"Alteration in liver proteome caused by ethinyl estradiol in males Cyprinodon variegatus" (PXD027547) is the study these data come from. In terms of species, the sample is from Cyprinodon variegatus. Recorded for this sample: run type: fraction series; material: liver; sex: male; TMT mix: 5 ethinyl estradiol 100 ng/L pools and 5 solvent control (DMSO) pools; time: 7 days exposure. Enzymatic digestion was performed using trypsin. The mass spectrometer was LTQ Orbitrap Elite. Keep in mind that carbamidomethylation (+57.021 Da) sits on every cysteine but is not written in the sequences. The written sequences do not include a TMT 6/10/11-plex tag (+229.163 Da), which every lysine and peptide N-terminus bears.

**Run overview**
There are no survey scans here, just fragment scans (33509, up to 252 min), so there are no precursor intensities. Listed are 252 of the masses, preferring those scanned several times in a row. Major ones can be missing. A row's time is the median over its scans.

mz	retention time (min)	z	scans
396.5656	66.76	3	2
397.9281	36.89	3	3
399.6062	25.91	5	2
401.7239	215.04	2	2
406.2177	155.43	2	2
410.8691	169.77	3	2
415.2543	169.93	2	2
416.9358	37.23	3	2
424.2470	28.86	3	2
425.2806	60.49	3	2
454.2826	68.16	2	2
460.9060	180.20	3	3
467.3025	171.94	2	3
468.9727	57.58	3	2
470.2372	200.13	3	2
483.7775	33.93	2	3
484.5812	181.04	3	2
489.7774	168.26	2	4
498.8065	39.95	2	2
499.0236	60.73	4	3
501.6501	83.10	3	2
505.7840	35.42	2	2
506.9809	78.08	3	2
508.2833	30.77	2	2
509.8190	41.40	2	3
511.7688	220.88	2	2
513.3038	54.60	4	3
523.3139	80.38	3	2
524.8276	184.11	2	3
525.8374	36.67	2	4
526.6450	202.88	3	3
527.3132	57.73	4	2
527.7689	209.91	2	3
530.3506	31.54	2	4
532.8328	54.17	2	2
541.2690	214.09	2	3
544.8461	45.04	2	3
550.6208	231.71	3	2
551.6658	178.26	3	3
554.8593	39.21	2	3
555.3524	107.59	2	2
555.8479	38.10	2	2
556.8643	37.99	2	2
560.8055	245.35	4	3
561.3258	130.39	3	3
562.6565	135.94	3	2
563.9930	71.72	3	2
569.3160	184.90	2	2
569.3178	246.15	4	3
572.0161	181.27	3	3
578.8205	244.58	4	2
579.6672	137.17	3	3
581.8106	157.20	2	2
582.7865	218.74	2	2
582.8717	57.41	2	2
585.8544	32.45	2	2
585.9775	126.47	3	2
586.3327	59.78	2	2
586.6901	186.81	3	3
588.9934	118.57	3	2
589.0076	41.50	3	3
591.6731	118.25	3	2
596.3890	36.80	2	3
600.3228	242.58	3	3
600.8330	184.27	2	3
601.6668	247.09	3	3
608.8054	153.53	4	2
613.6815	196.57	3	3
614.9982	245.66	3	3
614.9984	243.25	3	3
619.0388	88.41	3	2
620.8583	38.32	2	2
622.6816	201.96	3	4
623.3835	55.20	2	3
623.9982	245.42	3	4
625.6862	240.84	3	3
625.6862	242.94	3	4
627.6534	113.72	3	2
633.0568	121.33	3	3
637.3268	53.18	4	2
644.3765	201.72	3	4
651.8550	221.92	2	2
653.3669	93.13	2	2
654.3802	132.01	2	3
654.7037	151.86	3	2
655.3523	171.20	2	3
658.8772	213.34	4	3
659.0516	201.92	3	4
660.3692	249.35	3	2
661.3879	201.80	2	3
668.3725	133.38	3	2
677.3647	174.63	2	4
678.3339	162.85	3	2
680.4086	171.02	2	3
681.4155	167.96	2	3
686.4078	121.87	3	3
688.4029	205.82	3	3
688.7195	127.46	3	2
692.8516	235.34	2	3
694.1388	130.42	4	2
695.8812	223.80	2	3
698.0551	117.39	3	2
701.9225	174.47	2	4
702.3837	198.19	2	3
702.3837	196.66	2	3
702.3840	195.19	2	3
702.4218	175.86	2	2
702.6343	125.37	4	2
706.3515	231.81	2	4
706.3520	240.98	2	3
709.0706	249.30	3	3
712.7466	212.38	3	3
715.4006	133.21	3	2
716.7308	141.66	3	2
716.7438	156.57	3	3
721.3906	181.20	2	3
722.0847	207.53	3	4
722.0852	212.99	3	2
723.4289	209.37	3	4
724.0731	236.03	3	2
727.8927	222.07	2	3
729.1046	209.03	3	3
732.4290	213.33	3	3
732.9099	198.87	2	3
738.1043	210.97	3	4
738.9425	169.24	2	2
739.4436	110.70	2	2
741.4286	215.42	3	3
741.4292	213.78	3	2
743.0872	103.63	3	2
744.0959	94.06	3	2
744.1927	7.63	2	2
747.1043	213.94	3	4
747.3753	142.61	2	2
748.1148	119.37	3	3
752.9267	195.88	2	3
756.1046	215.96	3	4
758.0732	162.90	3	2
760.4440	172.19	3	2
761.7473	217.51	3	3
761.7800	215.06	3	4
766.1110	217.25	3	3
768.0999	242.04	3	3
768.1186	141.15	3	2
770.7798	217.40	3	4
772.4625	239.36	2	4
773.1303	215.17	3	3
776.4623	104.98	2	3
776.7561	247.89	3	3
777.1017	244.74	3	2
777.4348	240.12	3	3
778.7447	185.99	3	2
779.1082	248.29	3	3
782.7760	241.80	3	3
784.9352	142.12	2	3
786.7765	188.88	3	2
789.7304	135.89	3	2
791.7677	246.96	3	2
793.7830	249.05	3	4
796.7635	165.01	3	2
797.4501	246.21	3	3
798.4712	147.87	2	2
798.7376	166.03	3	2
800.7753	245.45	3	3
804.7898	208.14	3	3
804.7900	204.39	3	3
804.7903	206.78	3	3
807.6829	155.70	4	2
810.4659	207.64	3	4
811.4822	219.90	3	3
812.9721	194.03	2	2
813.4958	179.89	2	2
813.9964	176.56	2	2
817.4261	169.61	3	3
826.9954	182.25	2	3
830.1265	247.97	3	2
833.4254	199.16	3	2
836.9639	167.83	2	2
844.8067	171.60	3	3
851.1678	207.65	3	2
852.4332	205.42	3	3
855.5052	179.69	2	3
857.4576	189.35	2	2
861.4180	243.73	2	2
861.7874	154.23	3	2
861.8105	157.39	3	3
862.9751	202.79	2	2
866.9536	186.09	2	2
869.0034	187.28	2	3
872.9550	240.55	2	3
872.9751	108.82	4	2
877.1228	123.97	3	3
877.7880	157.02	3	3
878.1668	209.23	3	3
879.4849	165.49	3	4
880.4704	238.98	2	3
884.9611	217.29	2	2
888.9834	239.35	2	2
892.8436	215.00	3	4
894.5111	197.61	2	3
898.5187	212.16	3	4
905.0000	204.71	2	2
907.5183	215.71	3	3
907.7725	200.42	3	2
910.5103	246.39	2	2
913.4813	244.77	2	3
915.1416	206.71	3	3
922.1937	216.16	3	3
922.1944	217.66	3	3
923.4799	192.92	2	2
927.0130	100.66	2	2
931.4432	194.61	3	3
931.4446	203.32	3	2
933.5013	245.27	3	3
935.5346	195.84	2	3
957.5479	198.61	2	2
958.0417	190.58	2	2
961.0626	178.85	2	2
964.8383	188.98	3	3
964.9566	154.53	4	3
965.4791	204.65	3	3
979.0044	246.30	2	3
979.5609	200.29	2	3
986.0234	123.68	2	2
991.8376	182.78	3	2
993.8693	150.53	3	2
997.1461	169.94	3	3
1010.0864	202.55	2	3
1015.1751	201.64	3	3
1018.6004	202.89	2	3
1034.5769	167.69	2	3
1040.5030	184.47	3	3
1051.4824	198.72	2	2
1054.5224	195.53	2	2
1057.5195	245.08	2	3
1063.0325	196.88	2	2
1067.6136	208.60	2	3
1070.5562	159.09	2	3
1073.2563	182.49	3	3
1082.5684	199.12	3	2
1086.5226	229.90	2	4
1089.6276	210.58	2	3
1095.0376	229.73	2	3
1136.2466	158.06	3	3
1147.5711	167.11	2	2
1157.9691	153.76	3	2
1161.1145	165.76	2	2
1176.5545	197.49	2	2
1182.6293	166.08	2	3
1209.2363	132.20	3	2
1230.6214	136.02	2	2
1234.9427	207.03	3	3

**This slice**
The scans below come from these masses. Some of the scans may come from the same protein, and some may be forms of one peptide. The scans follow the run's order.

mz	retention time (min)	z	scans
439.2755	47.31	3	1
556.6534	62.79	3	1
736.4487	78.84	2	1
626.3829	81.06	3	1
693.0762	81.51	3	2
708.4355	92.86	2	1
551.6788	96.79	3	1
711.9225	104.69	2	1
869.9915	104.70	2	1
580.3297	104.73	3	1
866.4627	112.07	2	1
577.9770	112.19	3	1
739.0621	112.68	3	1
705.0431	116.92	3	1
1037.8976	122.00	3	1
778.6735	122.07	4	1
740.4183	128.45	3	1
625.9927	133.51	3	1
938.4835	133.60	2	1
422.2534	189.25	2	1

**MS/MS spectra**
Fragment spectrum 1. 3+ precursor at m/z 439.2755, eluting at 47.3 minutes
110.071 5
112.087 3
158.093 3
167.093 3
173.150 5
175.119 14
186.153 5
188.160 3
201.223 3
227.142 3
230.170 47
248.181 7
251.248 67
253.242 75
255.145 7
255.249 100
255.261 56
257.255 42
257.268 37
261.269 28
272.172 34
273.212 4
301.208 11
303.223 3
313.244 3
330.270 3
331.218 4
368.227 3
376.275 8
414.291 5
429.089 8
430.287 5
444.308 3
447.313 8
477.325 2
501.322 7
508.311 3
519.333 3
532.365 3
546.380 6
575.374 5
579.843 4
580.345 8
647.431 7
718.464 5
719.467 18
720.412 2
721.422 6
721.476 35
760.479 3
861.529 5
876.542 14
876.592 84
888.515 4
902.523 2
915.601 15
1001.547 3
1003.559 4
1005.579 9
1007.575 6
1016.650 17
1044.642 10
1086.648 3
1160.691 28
Peak identities:
y1: 175.119
y2: 272.172
y6: 902.523
y7++: 508.311
b1: 301.208
b2: 414.291
b3: 501.322
b5: 915.601
b6: 1044.642
y1-NH3: 158.093
y2-NH3: 255.145
a1: 273.212
a6: 1016.650
immonium R-NH3: 112.087
cleaved tag: 230.170
Possible sequences:
1. AISGKEPR (prob. 0.90)
From: 26S proteasome non-ATPase regulatory subunit 3 (A0A3Q2G0T1)

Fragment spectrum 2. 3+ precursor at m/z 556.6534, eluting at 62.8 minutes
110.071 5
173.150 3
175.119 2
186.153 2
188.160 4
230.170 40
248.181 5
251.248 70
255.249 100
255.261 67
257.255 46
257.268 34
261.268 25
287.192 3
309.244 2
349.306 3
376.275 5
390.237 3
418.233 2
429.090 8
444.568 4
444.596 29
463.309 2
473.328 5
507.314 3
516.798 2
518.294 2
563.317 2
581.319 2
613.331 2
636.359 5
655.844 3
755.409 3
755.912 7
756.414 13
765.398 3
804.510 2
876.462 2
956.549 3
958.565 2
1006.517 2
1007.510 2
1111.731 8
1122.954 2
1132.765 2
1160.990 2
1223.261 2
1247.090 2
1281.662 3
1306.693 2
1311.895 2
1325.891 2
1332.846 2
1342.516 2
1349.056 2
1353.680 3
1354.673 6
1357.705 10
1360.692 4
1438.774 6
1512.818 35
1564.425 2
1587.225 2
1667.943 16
Peak identities:
y1: 376.275
y2: 507.314
y3: 636.359
y4: 765.398
b1: 287.192
b2: 418.233
b5++: 516.798
b6++: 581.319
a2: 390.237
a3: 518.294
parent: 1667.943
cleaved tag: 230.170
Possible sequences:
1. GMQKEEMK (prob. 0.90)
From: Prostaglandin E synthase 2-like (A0A3Q2EJQ8)

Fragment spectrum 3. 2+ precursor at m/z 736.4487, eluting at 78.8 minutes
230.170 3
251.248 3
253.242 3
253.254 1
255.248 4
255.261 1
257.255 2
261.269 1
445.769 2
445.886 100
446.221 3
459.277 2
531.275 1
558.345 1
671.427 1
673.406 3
Peak identities:
y4: 673.406
b2: 459.277
b3: 558.345
b4: 671.427
cleaved tag: 230.170
Possible sequences:
1. TQVLQPAEK (prob. 0.90)
From: AFG3-like AAA ATPase 1 (A0A3Q2EE21)

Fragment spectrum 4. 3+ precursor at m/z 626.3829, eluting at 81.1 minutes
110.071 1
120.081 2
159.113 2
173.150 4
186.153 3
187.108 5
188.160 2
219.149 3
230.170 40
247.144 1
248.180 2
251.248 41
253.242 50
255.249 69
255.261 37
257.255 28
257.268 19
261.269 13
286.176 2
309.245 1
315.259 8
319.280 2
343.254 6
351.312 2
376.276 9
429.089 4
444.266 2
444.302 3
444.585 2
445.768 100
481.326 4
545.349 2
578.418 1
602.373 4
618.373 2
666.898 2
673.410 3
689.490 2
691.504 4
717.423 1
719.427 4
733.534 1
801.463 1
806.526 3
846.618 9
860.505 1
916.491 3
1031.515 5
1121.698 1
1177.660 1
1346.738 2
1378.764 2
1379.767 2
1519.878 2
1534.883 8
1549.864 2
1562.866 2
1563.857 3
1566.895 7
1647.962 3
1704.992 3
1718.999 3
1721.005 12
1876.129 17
Peak identities:
y1: 376.276
y2: 733.534
y3: 846.618
y4++: 481.326
y8++: 666.898
y9++: 717.423
y10: 1534.883
b1: 343.254
b2: 444.302
b3: 545.349
b4: 602.373
b5: 673.410
b6: 801.463
b7: 916.491
b8: 1031.515
a1: 315.259
cleaved tag: 230.170
Possible sequences:
1. ITTGAQDDLKK (prob. 0.90)
From: AFG3-like AAA ATPase 1 (A0A3Q2EE21)

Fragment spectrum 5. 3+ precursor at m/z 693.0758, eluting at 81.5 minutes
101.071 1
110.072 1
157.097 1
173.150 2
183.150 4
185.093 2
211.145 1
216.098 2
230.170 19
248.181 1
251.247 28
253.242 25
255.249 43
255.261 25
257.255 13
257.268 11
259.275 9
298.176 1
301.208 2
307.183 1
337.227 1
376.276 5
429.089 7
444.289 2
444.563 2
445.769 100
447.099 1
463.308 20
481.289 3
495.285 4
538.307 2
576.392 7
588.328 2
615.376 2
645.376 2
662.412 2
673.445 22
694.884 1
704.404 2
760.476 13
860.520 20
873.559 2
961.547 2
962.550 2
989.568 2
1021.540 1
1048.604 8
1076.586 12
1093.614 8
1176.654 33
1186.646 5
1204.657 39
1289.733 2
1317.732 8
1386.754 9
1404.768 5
Peak identities:
y1: 376.276
y2: 463.308
y3: 576.392
y4: 673.445
y4++: 337.227
y5: 760.476
y6: 873.559
b1: 301.208
b4: 860.520
b5: 989.568
b5++: 495.285
b7: 1204.657
b8: 1317.732
b9: 1404.768
b7-H2O: 1186.646
b9-H2O: 1386.754
LSP internal: 298.176
immonium Q: 101.071
cleaved tag: 230.170
Possible sequences:
1. AKSDESQLSPISK (prob. 0.99)
From: Plectin b (A0A3Q2CZF4)

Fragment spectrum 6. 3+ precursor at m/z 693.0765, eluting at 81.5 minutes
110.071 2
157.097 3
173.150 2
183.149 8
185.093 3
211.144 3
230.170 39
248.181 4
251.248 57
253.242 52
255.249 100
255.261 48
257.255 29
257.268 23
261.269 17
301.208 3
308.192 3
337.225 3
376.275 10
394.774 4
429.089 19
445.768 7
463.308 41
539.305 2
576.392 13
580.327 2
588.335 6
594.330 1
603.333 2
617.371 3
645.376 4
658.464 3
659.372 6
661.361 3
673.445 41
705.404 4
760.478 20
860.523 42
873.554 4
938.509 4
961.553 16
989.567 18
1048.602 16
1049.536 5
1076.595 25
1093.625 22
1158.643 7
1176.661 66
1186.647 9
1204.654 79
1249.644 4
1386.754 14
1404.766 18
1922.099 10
Same precursor as scan 5 and at about the same time. Shared peaks include that scan's b9, y1, y2, y3, y4, y4++, y5 and y6.
Peak identities:
y1: 376.275
y2: 463.308
y3: 576.392
y4: 673.445
y4++: 337.225
y5: 760.478
y6: 873.554
b1: 301.208
b2: 658.464
b4: 860.523
b5: 989.567
b6: 1076.595
b7: 1204.654
b8++: 659.372
b9: 1404.766
b7-H2O: 1186.647
b9-H2O: 1386.754
a6: 1048.602
a7: 1176.661
cleaved tag: 230.170
Possible sequences:
1. AKSDESQLSPISK (prob. 0.99)
From: Plectin b (A0A3Q2CZF4)

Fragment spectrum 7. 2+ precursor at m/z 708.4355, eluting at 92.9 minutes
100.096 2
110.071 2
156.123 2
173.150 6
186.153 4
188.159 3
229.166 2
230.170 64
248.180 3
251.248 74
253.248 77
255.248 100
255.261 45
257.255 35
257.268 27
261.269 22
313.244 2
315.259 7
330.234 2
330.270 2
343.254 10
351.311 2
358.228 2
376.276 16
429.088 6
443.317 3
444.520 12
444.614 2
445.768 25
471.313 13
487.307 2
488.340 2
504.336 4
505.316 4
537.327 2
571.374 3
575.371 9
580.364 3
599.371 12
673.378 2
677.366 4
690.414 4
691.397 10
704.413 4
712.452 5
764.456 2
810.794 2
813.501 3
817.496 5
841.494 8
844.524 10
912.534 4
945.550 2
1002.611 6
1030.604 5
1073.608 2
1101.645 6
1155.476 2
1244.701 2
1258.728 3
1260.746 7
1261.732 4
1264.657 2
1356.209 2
Peak identities:
y1: 376.276
y2: 504.336
y3: 575.371
y4: 704.413
y5: 817.496
y6: 945.550
y7: 1073.608
b1: 343.254
b2: 471.313
b3: 599.371
b4: 712.452
b5: 841.494
b6: 912.534
y2-NH3: 487.307
a1: 315.259
a2: 443.317
a3: 571.374
a5: 813.501
cleaved tag: 230.170
Possible sequences:
1. LQQLEAQK (prob. 0.99)
From: Plectin b (A0A3Q2CZF4)
Likely interfering peptide: QKEWAMNVGDEK/3 at m/z 708.06, with y2 505.316, y4 677.366, b3 844.524, b4 1030.604, b5 1101.645

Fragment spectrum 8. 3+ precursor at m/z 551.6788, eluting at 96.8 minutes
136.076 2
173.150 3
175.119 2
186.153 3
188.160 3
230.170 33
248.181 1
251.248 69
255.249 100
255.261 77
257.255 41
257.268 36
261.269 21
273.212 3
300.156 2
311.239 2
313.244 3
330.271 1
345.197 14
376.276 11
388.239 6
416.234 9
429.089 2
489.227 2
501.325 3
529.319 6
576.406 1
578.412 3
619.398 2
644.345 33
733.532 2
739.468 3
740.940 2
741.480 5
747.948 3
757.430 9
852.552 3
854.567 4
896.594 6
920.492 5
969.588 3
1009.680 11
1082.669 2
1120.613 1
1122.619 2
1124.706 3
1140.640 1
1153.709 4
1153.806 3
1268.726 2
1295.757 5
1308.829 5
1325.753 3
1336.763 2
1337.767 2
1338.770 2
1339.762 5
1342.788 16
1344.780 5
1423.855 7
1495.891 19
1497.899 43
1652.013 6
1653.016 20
Peak identities:
y1: 376.276
y2: 733.532
y3: 896.594
y4: 1009.680
y5: 1124.706
y6++: 619.398
y7: 1308.829
b1: 345.197
b2: 416.234
b3: 529.319
b4: 644.345
b5: 757.430
b6: 920.492
a2: 388.239
a3: 501.325
parent: 1653.016
immonium Y: 136.076
cleaved tag: 230.170
Possible sequences:
1. DALDIYKK (prob. 0.99)
From: Si:ch211-200p22.4 (A0A3Q2CSR4)

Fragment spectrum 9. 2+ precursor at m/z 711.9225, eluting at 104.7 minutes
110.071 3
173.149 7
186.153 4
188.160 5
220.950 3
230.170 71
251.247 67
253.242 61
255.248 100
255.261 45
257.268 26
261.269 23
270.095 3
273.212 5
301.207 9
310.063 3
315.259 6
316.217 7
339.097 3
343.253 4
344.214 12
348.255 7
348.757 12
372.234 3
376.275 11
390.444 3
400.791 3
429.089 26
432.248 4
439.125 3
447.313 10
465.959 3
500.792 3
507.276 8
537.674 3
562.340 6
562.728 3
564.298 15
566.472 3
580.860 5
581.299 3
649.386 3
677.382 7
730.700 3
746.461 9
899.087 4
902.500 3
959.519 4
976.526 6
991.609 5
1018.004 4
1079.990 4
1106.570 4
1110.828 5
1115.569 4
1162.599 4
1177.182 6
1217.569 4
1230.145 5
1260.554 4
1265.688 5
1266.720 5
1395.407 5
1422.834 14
Peak identities:
y1: 376.275
y2: 447.313
y3: 562.340
y5: 746.461
b1: 344.214
b2: 507.276
b3: 564.298
b4: 677.382
b7: 976.526
a1: 316.217
a4: 649.386
parent: 1422.834
cleaved tag: 230.170
Possible sequences:
1. NYGILADAK (prob. 0.90)
From: Apoptosis inhibitor 5 (A0A3Q2DYM0)

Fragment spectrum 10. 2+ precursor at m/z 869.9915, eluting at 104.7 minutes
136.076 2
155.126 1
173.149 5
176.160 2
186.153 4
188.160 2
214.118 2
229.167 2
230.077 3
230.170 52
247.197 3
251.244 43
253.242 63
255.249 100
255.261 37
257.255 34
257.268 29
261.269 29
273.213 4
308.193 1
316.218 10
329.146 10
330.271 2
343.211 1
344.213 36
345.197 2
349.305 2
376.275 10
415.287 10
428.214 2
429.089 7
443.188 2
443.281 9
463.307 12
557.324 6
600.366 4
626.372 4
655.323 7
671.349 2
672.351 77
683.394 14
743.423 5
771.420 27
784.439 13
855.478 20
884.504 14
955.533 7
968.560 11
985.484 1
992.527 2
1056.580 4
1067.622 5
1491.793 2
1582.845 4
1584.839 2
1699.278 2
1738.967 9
Peak identities:
y1: 376.275
y2: 463.307
y3: 626.372
y4: 683.394
y5: 784.439
y6: 855.478
y7: 968.560
y8: 1067.622
b1: 344.213
b2: 443.281
b3: 557.324
b4: 672.351
b5: 771.420
b6: 884.504
b7: 955.533
b8: 1056.580
b4-NH3: 655.323
a1: 316.218
a2: 415.287
a5: 743.423
parent: 1738.967
VND internal: 329.146
VNDV internal: 428.214
immonium Y: 136.076
cleaved tag: 230.170
Possible sequences:
1. NVNDVIATGYSK (prob. 0.99)
From: Large ribosomal subunit protein P2 (A0A3Q2FYG6)

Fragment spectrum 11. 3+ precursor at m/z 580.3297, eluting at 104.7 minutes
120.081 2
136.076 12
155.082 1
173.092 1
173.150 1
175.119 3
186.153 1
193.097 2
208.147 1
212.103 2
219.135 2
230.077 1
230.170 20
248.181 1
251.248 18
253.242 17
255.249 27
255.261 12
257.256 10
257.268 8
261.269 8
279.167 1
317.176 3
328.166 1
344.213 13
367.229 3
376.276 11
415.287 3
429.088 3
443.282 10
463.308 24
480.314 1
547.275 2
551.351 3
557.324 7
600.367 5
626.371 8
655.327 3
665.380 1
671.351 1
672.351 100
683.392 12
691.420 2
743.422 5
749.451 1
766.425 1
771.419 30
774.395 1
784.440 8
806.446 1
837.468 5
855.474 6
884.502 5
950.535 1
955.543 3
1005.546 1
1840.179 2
The same neutral mass as scan 10, at another charge and at about the same time. The peaks in common include that scan's b6, b7, y1, y2, y3, y4, y5 and y6.
Peak identities:
y1: 376.276
y2: 463.308
y3: 626.371
y4: 683.392
y5: 784.440
y6: 855.474
b1: 344.213
b2: 443.282
b3: 557.324
b4: 672.351
b5: 771.419
b6: 884.502
b7: 955.543
y4-H2O: 665.380
y5-H2O: 766.425
y6-H2O: 837.468
b4-NH3: 655.327
a2: 415.287
a5: 743.422
AT-H2O internal: 155.082
AT internal: 173.092
ND internal: 230.077
immonium Y: 136.076
cleaved tag: 230.170
Possible sequences:
1. NVNDVIATGYSK (prob. 0.99)
From: Large ribosomal subunit protein P2 (A0A3Q2FYG6)
Likely interfering peptide: HLAPTWDDLSK/3 at m/z 581.00, with b2 480.314, b3 551.351, y4 691.420, b5 749.451, y5 806.446

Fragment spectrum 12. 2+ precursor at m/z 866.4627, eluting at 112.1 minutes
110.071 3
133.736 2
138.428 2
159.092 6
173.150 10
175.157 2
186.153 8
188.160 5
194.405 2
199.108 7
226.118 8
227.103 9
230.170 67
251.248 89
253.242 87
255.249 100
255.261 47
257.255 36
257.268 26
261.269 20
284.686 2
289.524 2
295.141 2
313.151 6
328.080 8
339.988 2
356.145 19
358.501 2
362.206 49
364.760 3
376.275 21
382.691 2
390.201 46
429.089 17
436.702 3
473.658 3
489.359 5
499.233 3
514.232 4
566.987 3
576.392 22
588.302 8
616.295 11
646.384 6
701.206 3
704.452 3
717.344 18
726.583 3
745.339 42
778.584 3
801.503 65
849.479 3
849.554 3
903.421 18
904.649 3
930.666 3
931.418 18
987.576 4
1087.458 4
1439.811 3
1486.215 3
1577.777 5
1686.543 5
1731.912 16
Peak identities:
y1: 376.275
y2: 489.359
y3: 576.392
y4: 704.452
y5: 801.503
y6: 987.576
b1: 390.201
b3: 616.295
b4: 745.339
b5: 931.418
a1: 362.206
a3: 588.302
a4: 717.344
a5: 903.421
parent: 1731.912
PQS-H2O internal: 295.141
PQS internal: 313.151
PEE internal: 356.145
WPQS internal: 499.233
immonium W: 159.092
cleaved tag: 230.170
Possible sequences:
1. CPEEWPQSLK (prob. 0.99)
From: 2-hydroxyacyl-CoA lyase 2 (A0A3Q2DE02)

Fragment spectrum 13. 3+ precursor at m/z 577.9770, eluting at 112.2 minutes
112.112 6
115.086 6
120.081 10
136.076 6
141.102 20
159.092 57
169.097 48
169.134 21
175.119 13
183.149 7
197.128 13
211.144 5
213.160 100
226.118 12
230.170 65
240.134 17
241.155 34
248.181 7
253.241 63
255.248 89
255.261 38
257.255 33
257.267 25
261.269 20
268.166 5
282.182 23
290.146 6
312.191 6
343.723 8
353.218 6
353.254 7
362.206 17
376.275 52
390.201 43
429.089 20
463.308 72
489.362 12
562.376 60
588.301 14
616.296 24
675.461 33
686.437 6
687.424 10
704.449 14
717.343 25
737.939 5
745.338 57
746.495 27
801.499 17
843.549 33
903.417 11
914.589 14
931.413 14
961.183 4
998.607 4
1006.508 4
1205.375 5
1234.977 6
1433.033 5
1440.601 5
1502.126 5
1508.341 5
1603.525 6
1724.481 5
The same neutral mass as scan 12, in a different charge state and at about the same time. Shared peaks include scan 12's b1, b3, b4, b5, y1, y2, y4 and y5.
Peak identities:
y1: 376.275
y2: 489.362
y4: 704.449
y5: 801.499
b1: 390.201
b3: 616.296
b4: 745.338
b5: 931.413
y4-H2O: 686.437
y4-NH3: 687.424
y4-H2O++: 343.723
a1: 362.206
a3: 588.301
a4: 717.343
a5: 903.417
immonium W: 159.092
cleaved tag: 230.170
Possible sequences:
1. CPEEWPQSLK (prob. 0.99)
From: 2-hydroxyacyl-CoA lyase 2 (A0A3Q2DE02)

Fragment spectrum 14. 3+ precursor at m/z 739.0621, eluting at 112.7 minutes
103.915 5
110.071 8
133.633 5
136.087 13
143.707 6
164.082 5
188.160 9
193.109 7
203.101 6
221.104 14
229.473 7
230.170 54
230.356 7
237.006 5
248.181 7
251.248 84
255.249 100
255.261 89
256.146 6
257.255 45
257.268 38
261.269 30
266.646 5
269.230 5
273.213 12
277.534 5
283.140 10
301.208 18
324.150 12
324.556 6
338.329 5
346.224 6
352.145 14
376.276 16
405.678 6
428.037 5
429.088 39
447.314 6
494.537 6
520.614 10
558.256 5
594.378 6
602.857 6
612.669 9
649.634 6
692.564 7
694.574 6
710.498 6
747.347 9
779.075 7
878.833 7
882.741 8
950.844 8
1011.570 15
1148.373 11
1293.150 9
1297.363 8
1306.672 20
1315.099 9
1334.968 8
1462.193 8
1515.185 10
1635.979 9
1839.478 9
Peak identities:
y1: 376.276
y2: 447.314
y3: 594.378
b1: 301.208
b5: 747.347
b8: 1306.672
a1: 273.213
cleaved tag: 230.170
Possible sequences:
1. AMAEDKSDEWFAK (prob. 0.90)
From: Glyoxalase domain-containing protein 4 (A0A3Q2G1X4)

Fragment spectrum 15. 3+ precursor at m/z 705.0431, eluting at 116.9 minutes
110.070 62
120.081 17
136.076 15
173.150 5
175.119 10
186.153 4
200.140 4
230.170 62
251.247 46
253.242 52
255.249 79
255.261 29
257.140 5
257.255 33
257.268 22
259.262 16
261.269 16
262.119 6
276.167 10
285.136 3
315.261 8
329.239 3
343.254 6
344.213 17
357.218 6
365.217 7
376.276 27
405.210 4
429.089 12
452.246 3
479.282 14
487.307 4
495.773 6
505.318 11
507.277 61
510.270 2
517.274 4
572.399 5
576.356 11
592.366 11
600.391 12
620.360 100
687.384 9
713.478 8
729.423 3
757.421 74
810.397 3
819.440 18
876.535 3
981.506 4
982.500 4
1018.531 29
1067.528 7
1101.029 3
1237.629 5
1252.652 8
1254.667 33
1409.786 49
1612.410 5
Peak identities:
y1: 376.276
y2: 505.318
y3: 576.356
y5: 819.440
y6: 982.500
b1: 344.213
b2: 507.277
b3: 620.360
b4: 757.421
b6: 1018.531
y2-H2O: 487.307
y4-NH3: 687.384
a2: 479.282
a3: 592.366
a4: 729.423
HF-CO internal: 257.140
FN internal: 262.119
HF internal: 285.136
immonium H: 110.070
immonium F: 120.081
immonium Y: 136.076
cleaved tag: 230.170
Possible sequences:
1. NYLHFNLYDQAEK (prob. 0.99)
From: 26S proteasome non-ATPase regulatory subunit 3 (A0A3Q2G0T1)
Likely interfering peptide: ISGLIYEETR/2 at m/z 705.40, with y1 175.119, y2 276.167, y3 405.210, b4 600.391, b5 713.478, y6 810.397, b6 876.535

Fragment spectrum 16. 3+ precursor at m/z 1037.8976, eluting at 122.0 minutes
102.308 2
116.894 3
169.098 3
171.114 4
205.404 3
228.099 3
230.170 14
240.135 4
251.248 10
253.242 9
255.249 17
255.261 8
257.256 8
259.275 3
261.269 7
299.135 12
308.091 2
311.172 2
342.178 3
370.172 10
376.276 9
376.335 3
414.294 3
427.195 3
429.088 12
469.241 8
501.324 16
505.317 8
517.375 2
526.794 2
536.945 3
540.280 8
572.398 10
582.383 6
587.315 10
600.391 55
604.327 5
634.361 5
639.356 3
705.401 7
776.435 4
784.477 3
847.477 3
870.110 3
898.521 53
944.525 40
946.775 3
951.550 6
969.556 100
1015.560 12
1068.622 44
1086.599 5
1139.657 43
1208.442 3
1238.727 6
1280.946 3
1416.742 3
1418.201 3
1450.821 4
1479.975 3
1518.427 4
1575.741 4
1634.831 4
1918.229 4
Peak identities:
y1: 376.276
y2: 505.317
y3: 634.361
y4: 705.401
y5: 776.435
y6: 847.477
y7: 944.525
y8: 1015.560
y9: 1086.599
b2: 414.294
b3: 501.324
b4: 600.391
b6: 784.477
b8: 898.521
b9: 969.556
b10: 1068.622
b11: 1139.657
b12: 1238.727
b4-H2O: 582.383
b9-H2O: 951.550
a4: 572.398
AP internal: 169.098
AV internal: 171.114
AAP internal: 240.135
PSGG internal: 299.135
AAAP internal: 311.172
PSGGA internal: 370.172
PSGGAV internal: 469.241
cleaved tag: 230.170
Possible sequences:
1. LASVPSGGAVAVASSAAAGSGGAAAPAAAEEK (prob. 0.99)
From: Large ribosomal subunit protein P2 (A0A3Q2FYG6)

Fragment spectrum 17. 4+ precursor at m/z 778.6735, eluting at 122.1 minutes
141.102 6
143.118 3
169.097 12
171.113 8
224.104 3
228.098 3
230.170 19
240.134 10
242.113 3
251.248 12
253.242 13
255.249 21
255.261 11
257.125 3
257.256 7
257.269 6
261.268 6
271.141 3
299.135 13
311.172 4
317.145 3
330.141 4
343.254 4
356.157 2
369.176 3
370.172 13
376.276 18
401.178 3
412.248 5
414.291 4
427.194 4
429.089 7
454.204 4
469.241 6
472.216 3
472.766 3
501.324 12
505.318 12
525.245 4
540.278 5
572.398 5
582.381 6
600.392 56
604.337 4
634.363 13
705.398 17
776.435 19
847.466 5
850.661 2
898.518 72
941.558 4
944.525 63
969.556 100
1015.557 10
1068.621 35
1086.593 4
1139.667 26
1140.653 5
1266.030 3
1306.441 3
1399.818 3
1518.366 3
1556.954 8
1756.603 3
The same neutral mass as scan 16, in a different charge state and at about the same time. The peaks in common include scan 16's y2, y3, y4, y5, y6, y7, y8 and y9.
Peak identities:
y1: 376.276
y2: 505.318
y3: 634.363
y4: 705.398
y5: 776.435
y6: 847.466
y7: 944.525
y7++: 472.766
y8: 1015.557
y9: 1086.593
b1: 343.254
b2: 414.291
b3: 501.324
b4: 600.392
b8: 898.518
b9: 969.556
b10: 1068.621
b11: 1139.667
b4-H2O: 582.381
a4: 572.398
a9: 941.558
AP-CO internal: 141.102
AV-CO internal: 143.118
AP internal: 169.097
AV internal: 171.113
PSG-H2O internal: 224.104
AAP internal: 240.134
PSG internal: 242.113
GGAA internal: 257.125
AAAG internal: 271.141
PSGG internal: 299.135
AAAP internal: 311.172
ASSA internal: 317.145
PSGGA internal: 370.172
PSGGAV internal: 469.241
cleaved tag: 230.170
Possible sequences:
1. LASVPSGGAVAVASSAAAGSGGAAAPAAAEEK (prob. 0.99)
From: Large ribosomal subunit protein P2 (A0A3Q2FYG6)

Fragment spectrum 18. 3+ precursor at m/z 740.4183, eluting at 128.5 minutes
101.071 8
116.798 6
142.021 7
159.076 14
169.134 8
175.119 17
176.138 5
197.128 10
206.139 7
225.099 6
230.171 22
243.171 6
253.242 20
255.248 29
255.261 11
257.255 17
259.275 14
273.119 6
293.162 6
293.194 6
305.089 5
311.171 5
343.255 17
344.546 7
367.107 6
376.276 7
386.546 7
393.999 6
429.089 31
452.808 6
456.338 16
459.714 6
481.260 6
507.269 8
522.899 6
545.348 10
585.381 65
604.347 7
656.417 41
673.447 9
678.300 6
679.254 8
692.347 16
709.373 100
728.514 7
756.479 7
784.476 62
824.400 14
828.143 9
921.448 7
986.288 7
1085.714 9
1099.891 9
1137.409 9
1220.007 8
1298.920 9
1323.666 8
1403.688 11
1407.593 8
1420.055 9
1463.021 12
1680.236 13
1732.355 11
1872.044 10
Peak identities:
y1: 175.119
y6: 709.373
y7: 824.400
b1: 343.255
b2: 456.338
b3: 585.381
b4: 656.417
b5: 784.476
y6-NH3: 692.347
a5: 756.479
GT internal: 159.076
PV-CO internal: 169.134
PV internal: 197.128
SH internal: 225.099
GTGG internal: 273.119
PVN internal: 311.171
immonium Q: 101.071
cleaved tag: 230.171
Possible sequences:
1. ILEAQLGTGGIIDPVNSHR (prob. 0.90)
From: Plectin b (A0A3Q2CZF4)

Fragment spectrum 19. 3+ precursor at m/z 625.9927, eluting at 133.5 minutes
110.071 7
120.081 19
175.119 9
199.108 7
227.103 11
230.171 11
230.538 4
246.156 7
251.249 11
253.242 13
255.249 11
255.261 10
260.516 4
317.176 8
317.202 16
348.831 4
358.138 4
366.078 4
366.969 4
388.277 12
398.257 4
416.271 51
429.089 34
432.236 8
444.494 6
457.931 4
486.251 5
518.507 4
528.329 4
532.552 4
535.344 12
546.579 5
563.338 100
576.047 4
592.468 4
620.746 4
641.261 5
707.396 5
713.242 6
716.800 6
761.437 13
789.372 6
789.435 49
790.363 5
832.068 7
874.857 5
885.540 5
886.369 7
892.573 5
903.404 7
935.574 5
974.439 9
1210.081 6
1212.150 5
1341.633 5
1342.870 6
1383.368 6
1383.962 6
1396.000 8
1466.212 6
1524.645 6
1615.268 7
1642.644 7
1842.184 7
Peak identities:
y1: 175.119
y2: 246.156
y3: 432.236
y6: 789.372
y7: 903.404
y8: 974.439
b1: 317.202
b2: 416.271
b3: 563.338
b5: 789.435
y7-NH3: 886.369
b2-H2O: 398.257
a2: 388.277
a3: 535.344
a5: 761.437
PE-CO internal: 199.108
PE internal: 227.103
NNE internal: 358.138
immonium F: 120.081
cleaved tag: 230.171
Possible sequences:
1. SVFPELANNNEWAR (prob. 0.99)
From: 26S proteasome non-ATPase regulatory subunit 3 (A0A3Q2G0T1)

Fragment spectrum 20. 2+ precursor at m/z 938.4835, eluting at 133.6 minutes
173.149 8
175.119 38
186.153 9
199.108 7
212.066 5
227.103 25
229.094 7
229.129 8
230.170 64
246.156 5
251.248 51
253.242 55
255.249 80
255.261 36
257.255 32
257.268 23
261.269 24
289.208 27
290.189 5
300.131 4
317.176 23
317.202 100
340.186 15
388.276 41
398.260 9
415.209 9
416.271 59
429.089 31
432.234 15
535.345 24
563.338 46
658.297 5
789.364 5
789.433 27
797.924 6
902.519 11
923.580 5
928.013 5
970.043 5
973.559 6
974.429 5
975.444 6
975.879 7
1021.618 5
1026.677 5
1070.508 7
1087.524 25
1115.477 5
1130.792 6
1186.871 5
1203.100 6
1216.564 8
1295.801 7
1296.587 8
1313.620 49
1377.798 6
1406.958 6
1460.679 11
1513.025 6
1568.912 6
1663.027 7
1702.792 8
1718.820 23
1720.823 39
The same neutral mass as scan 19, in a different charge state and at about the same time. Recurring here: that scan's b1, b2, b3, b5, y1, y2, y3 and y6.
Peak identities:
y1: 175.119
y2: 246.156
y3: 432.234
y6: 789.364
y9: 1087.524
y10: 1216.564
y11: 1313.620
y12: 1460.679
b1: 317.202
b2: 416.271
b3: 563.338
b5: 789.433
b6: 902.519
b7: 973.559
y2-NH3: 229.129
y3-NH3: 415.209
y5-NH3: 658.297
y9-NH3: 1070.508
y11-NH3: 1296.587
b2-H2O: 398.260
a1: 289.208
a2: 388.276
a3: 535.345
PE-CO internal: 199.108
PE internal: 227.103
NN internal: 229.094
ANN internal: 300.131
PEL internal: 340.186
cleaved tag: 230.170
Possible sequences:
1. SVFPELANNNEWAR (prob. 0.99)
From: 26S proteasome non-ATPase regulatory subunit 3 (A0A3Q2G0T1)

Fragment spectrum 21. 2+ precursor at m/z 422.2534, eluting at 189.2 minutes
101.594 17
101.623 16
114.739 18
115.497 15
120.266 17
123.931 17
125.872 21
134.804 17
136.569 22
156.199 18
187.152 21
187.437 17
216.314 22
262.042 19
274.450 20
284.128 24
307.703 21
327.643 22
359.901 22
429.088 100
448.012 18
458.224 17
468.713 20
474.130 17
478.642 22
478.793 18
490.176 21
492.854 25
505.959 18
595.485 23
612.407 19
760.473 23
Peak identities: none
Possible sequences: no reliable match

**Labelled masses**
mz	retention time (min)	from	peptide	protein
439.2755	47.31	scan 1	AISGKEPR	26S proteasome non-ATPase regulatory subunit 3 (A0A3Q2G0T1)
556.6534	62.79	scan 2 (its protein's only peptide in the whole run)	GMQKEEMK	Prostaglandin E synthase 2-like (A0A3Q2EJQ8) (rests on one peptide)
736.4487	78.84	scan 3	TQVLQPAEK	AFG3-like AAA ATPase 1 (A0A3Q2EE21)
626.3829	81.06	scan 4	ITTGAQDDLKK	AFG3-like AAA ATPase 1 (A0A3Q2EE21)
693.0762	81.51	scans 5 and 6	AKSDESQLSPISK	Plectin b (A0A3Q2CZF4)
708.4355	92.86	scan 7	LQQLEAQK	Plectin b (A0A3Q2CZF4)
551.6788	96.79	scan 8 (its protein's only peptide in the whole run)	DALDIYKK	Si:ch211-200p22.4 (A0A3Q2CSR4) (rests on one peptide)
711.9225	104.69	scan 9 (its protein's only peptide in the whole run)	NYGILADAK	Apoptosis inhibitor 5 (A0A3Q2DYM0) (rests on one peptide)
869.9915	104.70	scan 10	NVNDVIATGYSK	Large ribosomal subunit protein P2 (A0A3Q2FYG6)
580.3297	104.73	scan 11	NVNDVIATGYSK	Large ribosomal subunit protein P2 (A0A3Q2FYG6)
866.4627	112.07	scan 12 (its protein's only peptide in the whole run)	CPEEWPQSLK	2-hydroxyacyl-CoA lyase 2 (A0A3Q2DE02) (rests on one peptide)
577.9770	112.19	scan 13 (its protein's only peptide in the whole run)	CPEEWPQSLK	2-hydroxyacyl-CoA lyase 2 (A0A3Q2DE02) (rests on one peptide)
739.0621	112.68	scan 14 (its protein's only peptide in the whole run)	AMAEDKSDEWFAK	Glyoxalase domain-containing protein 4 (A0A3Q2G1X4) (rests on one peptide)
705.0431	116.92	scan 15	NYLHFNLYDQAEK	26S proteasome non-ATPase regulatory subunit 3 (A0A3Q2G0T1)
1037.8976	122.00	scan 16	LASVPSGGAVAVASSAAAGSGGAAAPAAAEEK	Large ribosomal subunit protein P2 (A0A3Q2FYG6)
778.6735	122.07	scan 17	LASVPSGGAVAVASSAAAGSGGAAAPAAAEEK	Large ribosomal subunit protein P2 (A0A3Q2FYG6)
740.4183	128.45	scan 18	ILEAQLGTGGIIDPVNSHR	Plectin b (A0A3Q2CZF4)
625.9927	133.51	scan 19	SVFPELANNNEWAR	26S proteasome non-ATPase regulatory subunit 3 (A0A3Q2G0T1)
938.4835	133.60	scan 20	SVFPELANNNEWAR	26S proteasome non-ATPase regulatory subunit 3 (A0A3Q2G0T1)
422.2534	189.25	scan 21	unassigned	-

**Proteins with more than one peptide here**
- Scans 1, 15, 19 and 20: 3 peptides of 26S proteasome non-ATPase regulatory subunit 3 (A0A3Q2G0T1). These scans cover residues 74-81, 247-259 and 264-277 of its 524 residues.
- Scans 3 and 4: 2 peptides of AFG3-like AAA ATPase 1 (A0A3Q2EE21). These scans cover residues 518-526 and 600-610 of its 758 residues.
- Scans 5, 6, 7 and 18: 3 peptides of Plectin b (A0A3Q2CZF4). These scans cover residues 1855-1867, 3869-3876 and 4079-4097 of its 5802 residues.
- Scans 10, 11, 16 and 17: 2 peptides of Large ribosomal subunit protein P2 (A0A3Q2FYG6). These scans cover residues 50-93 of its 114 residues.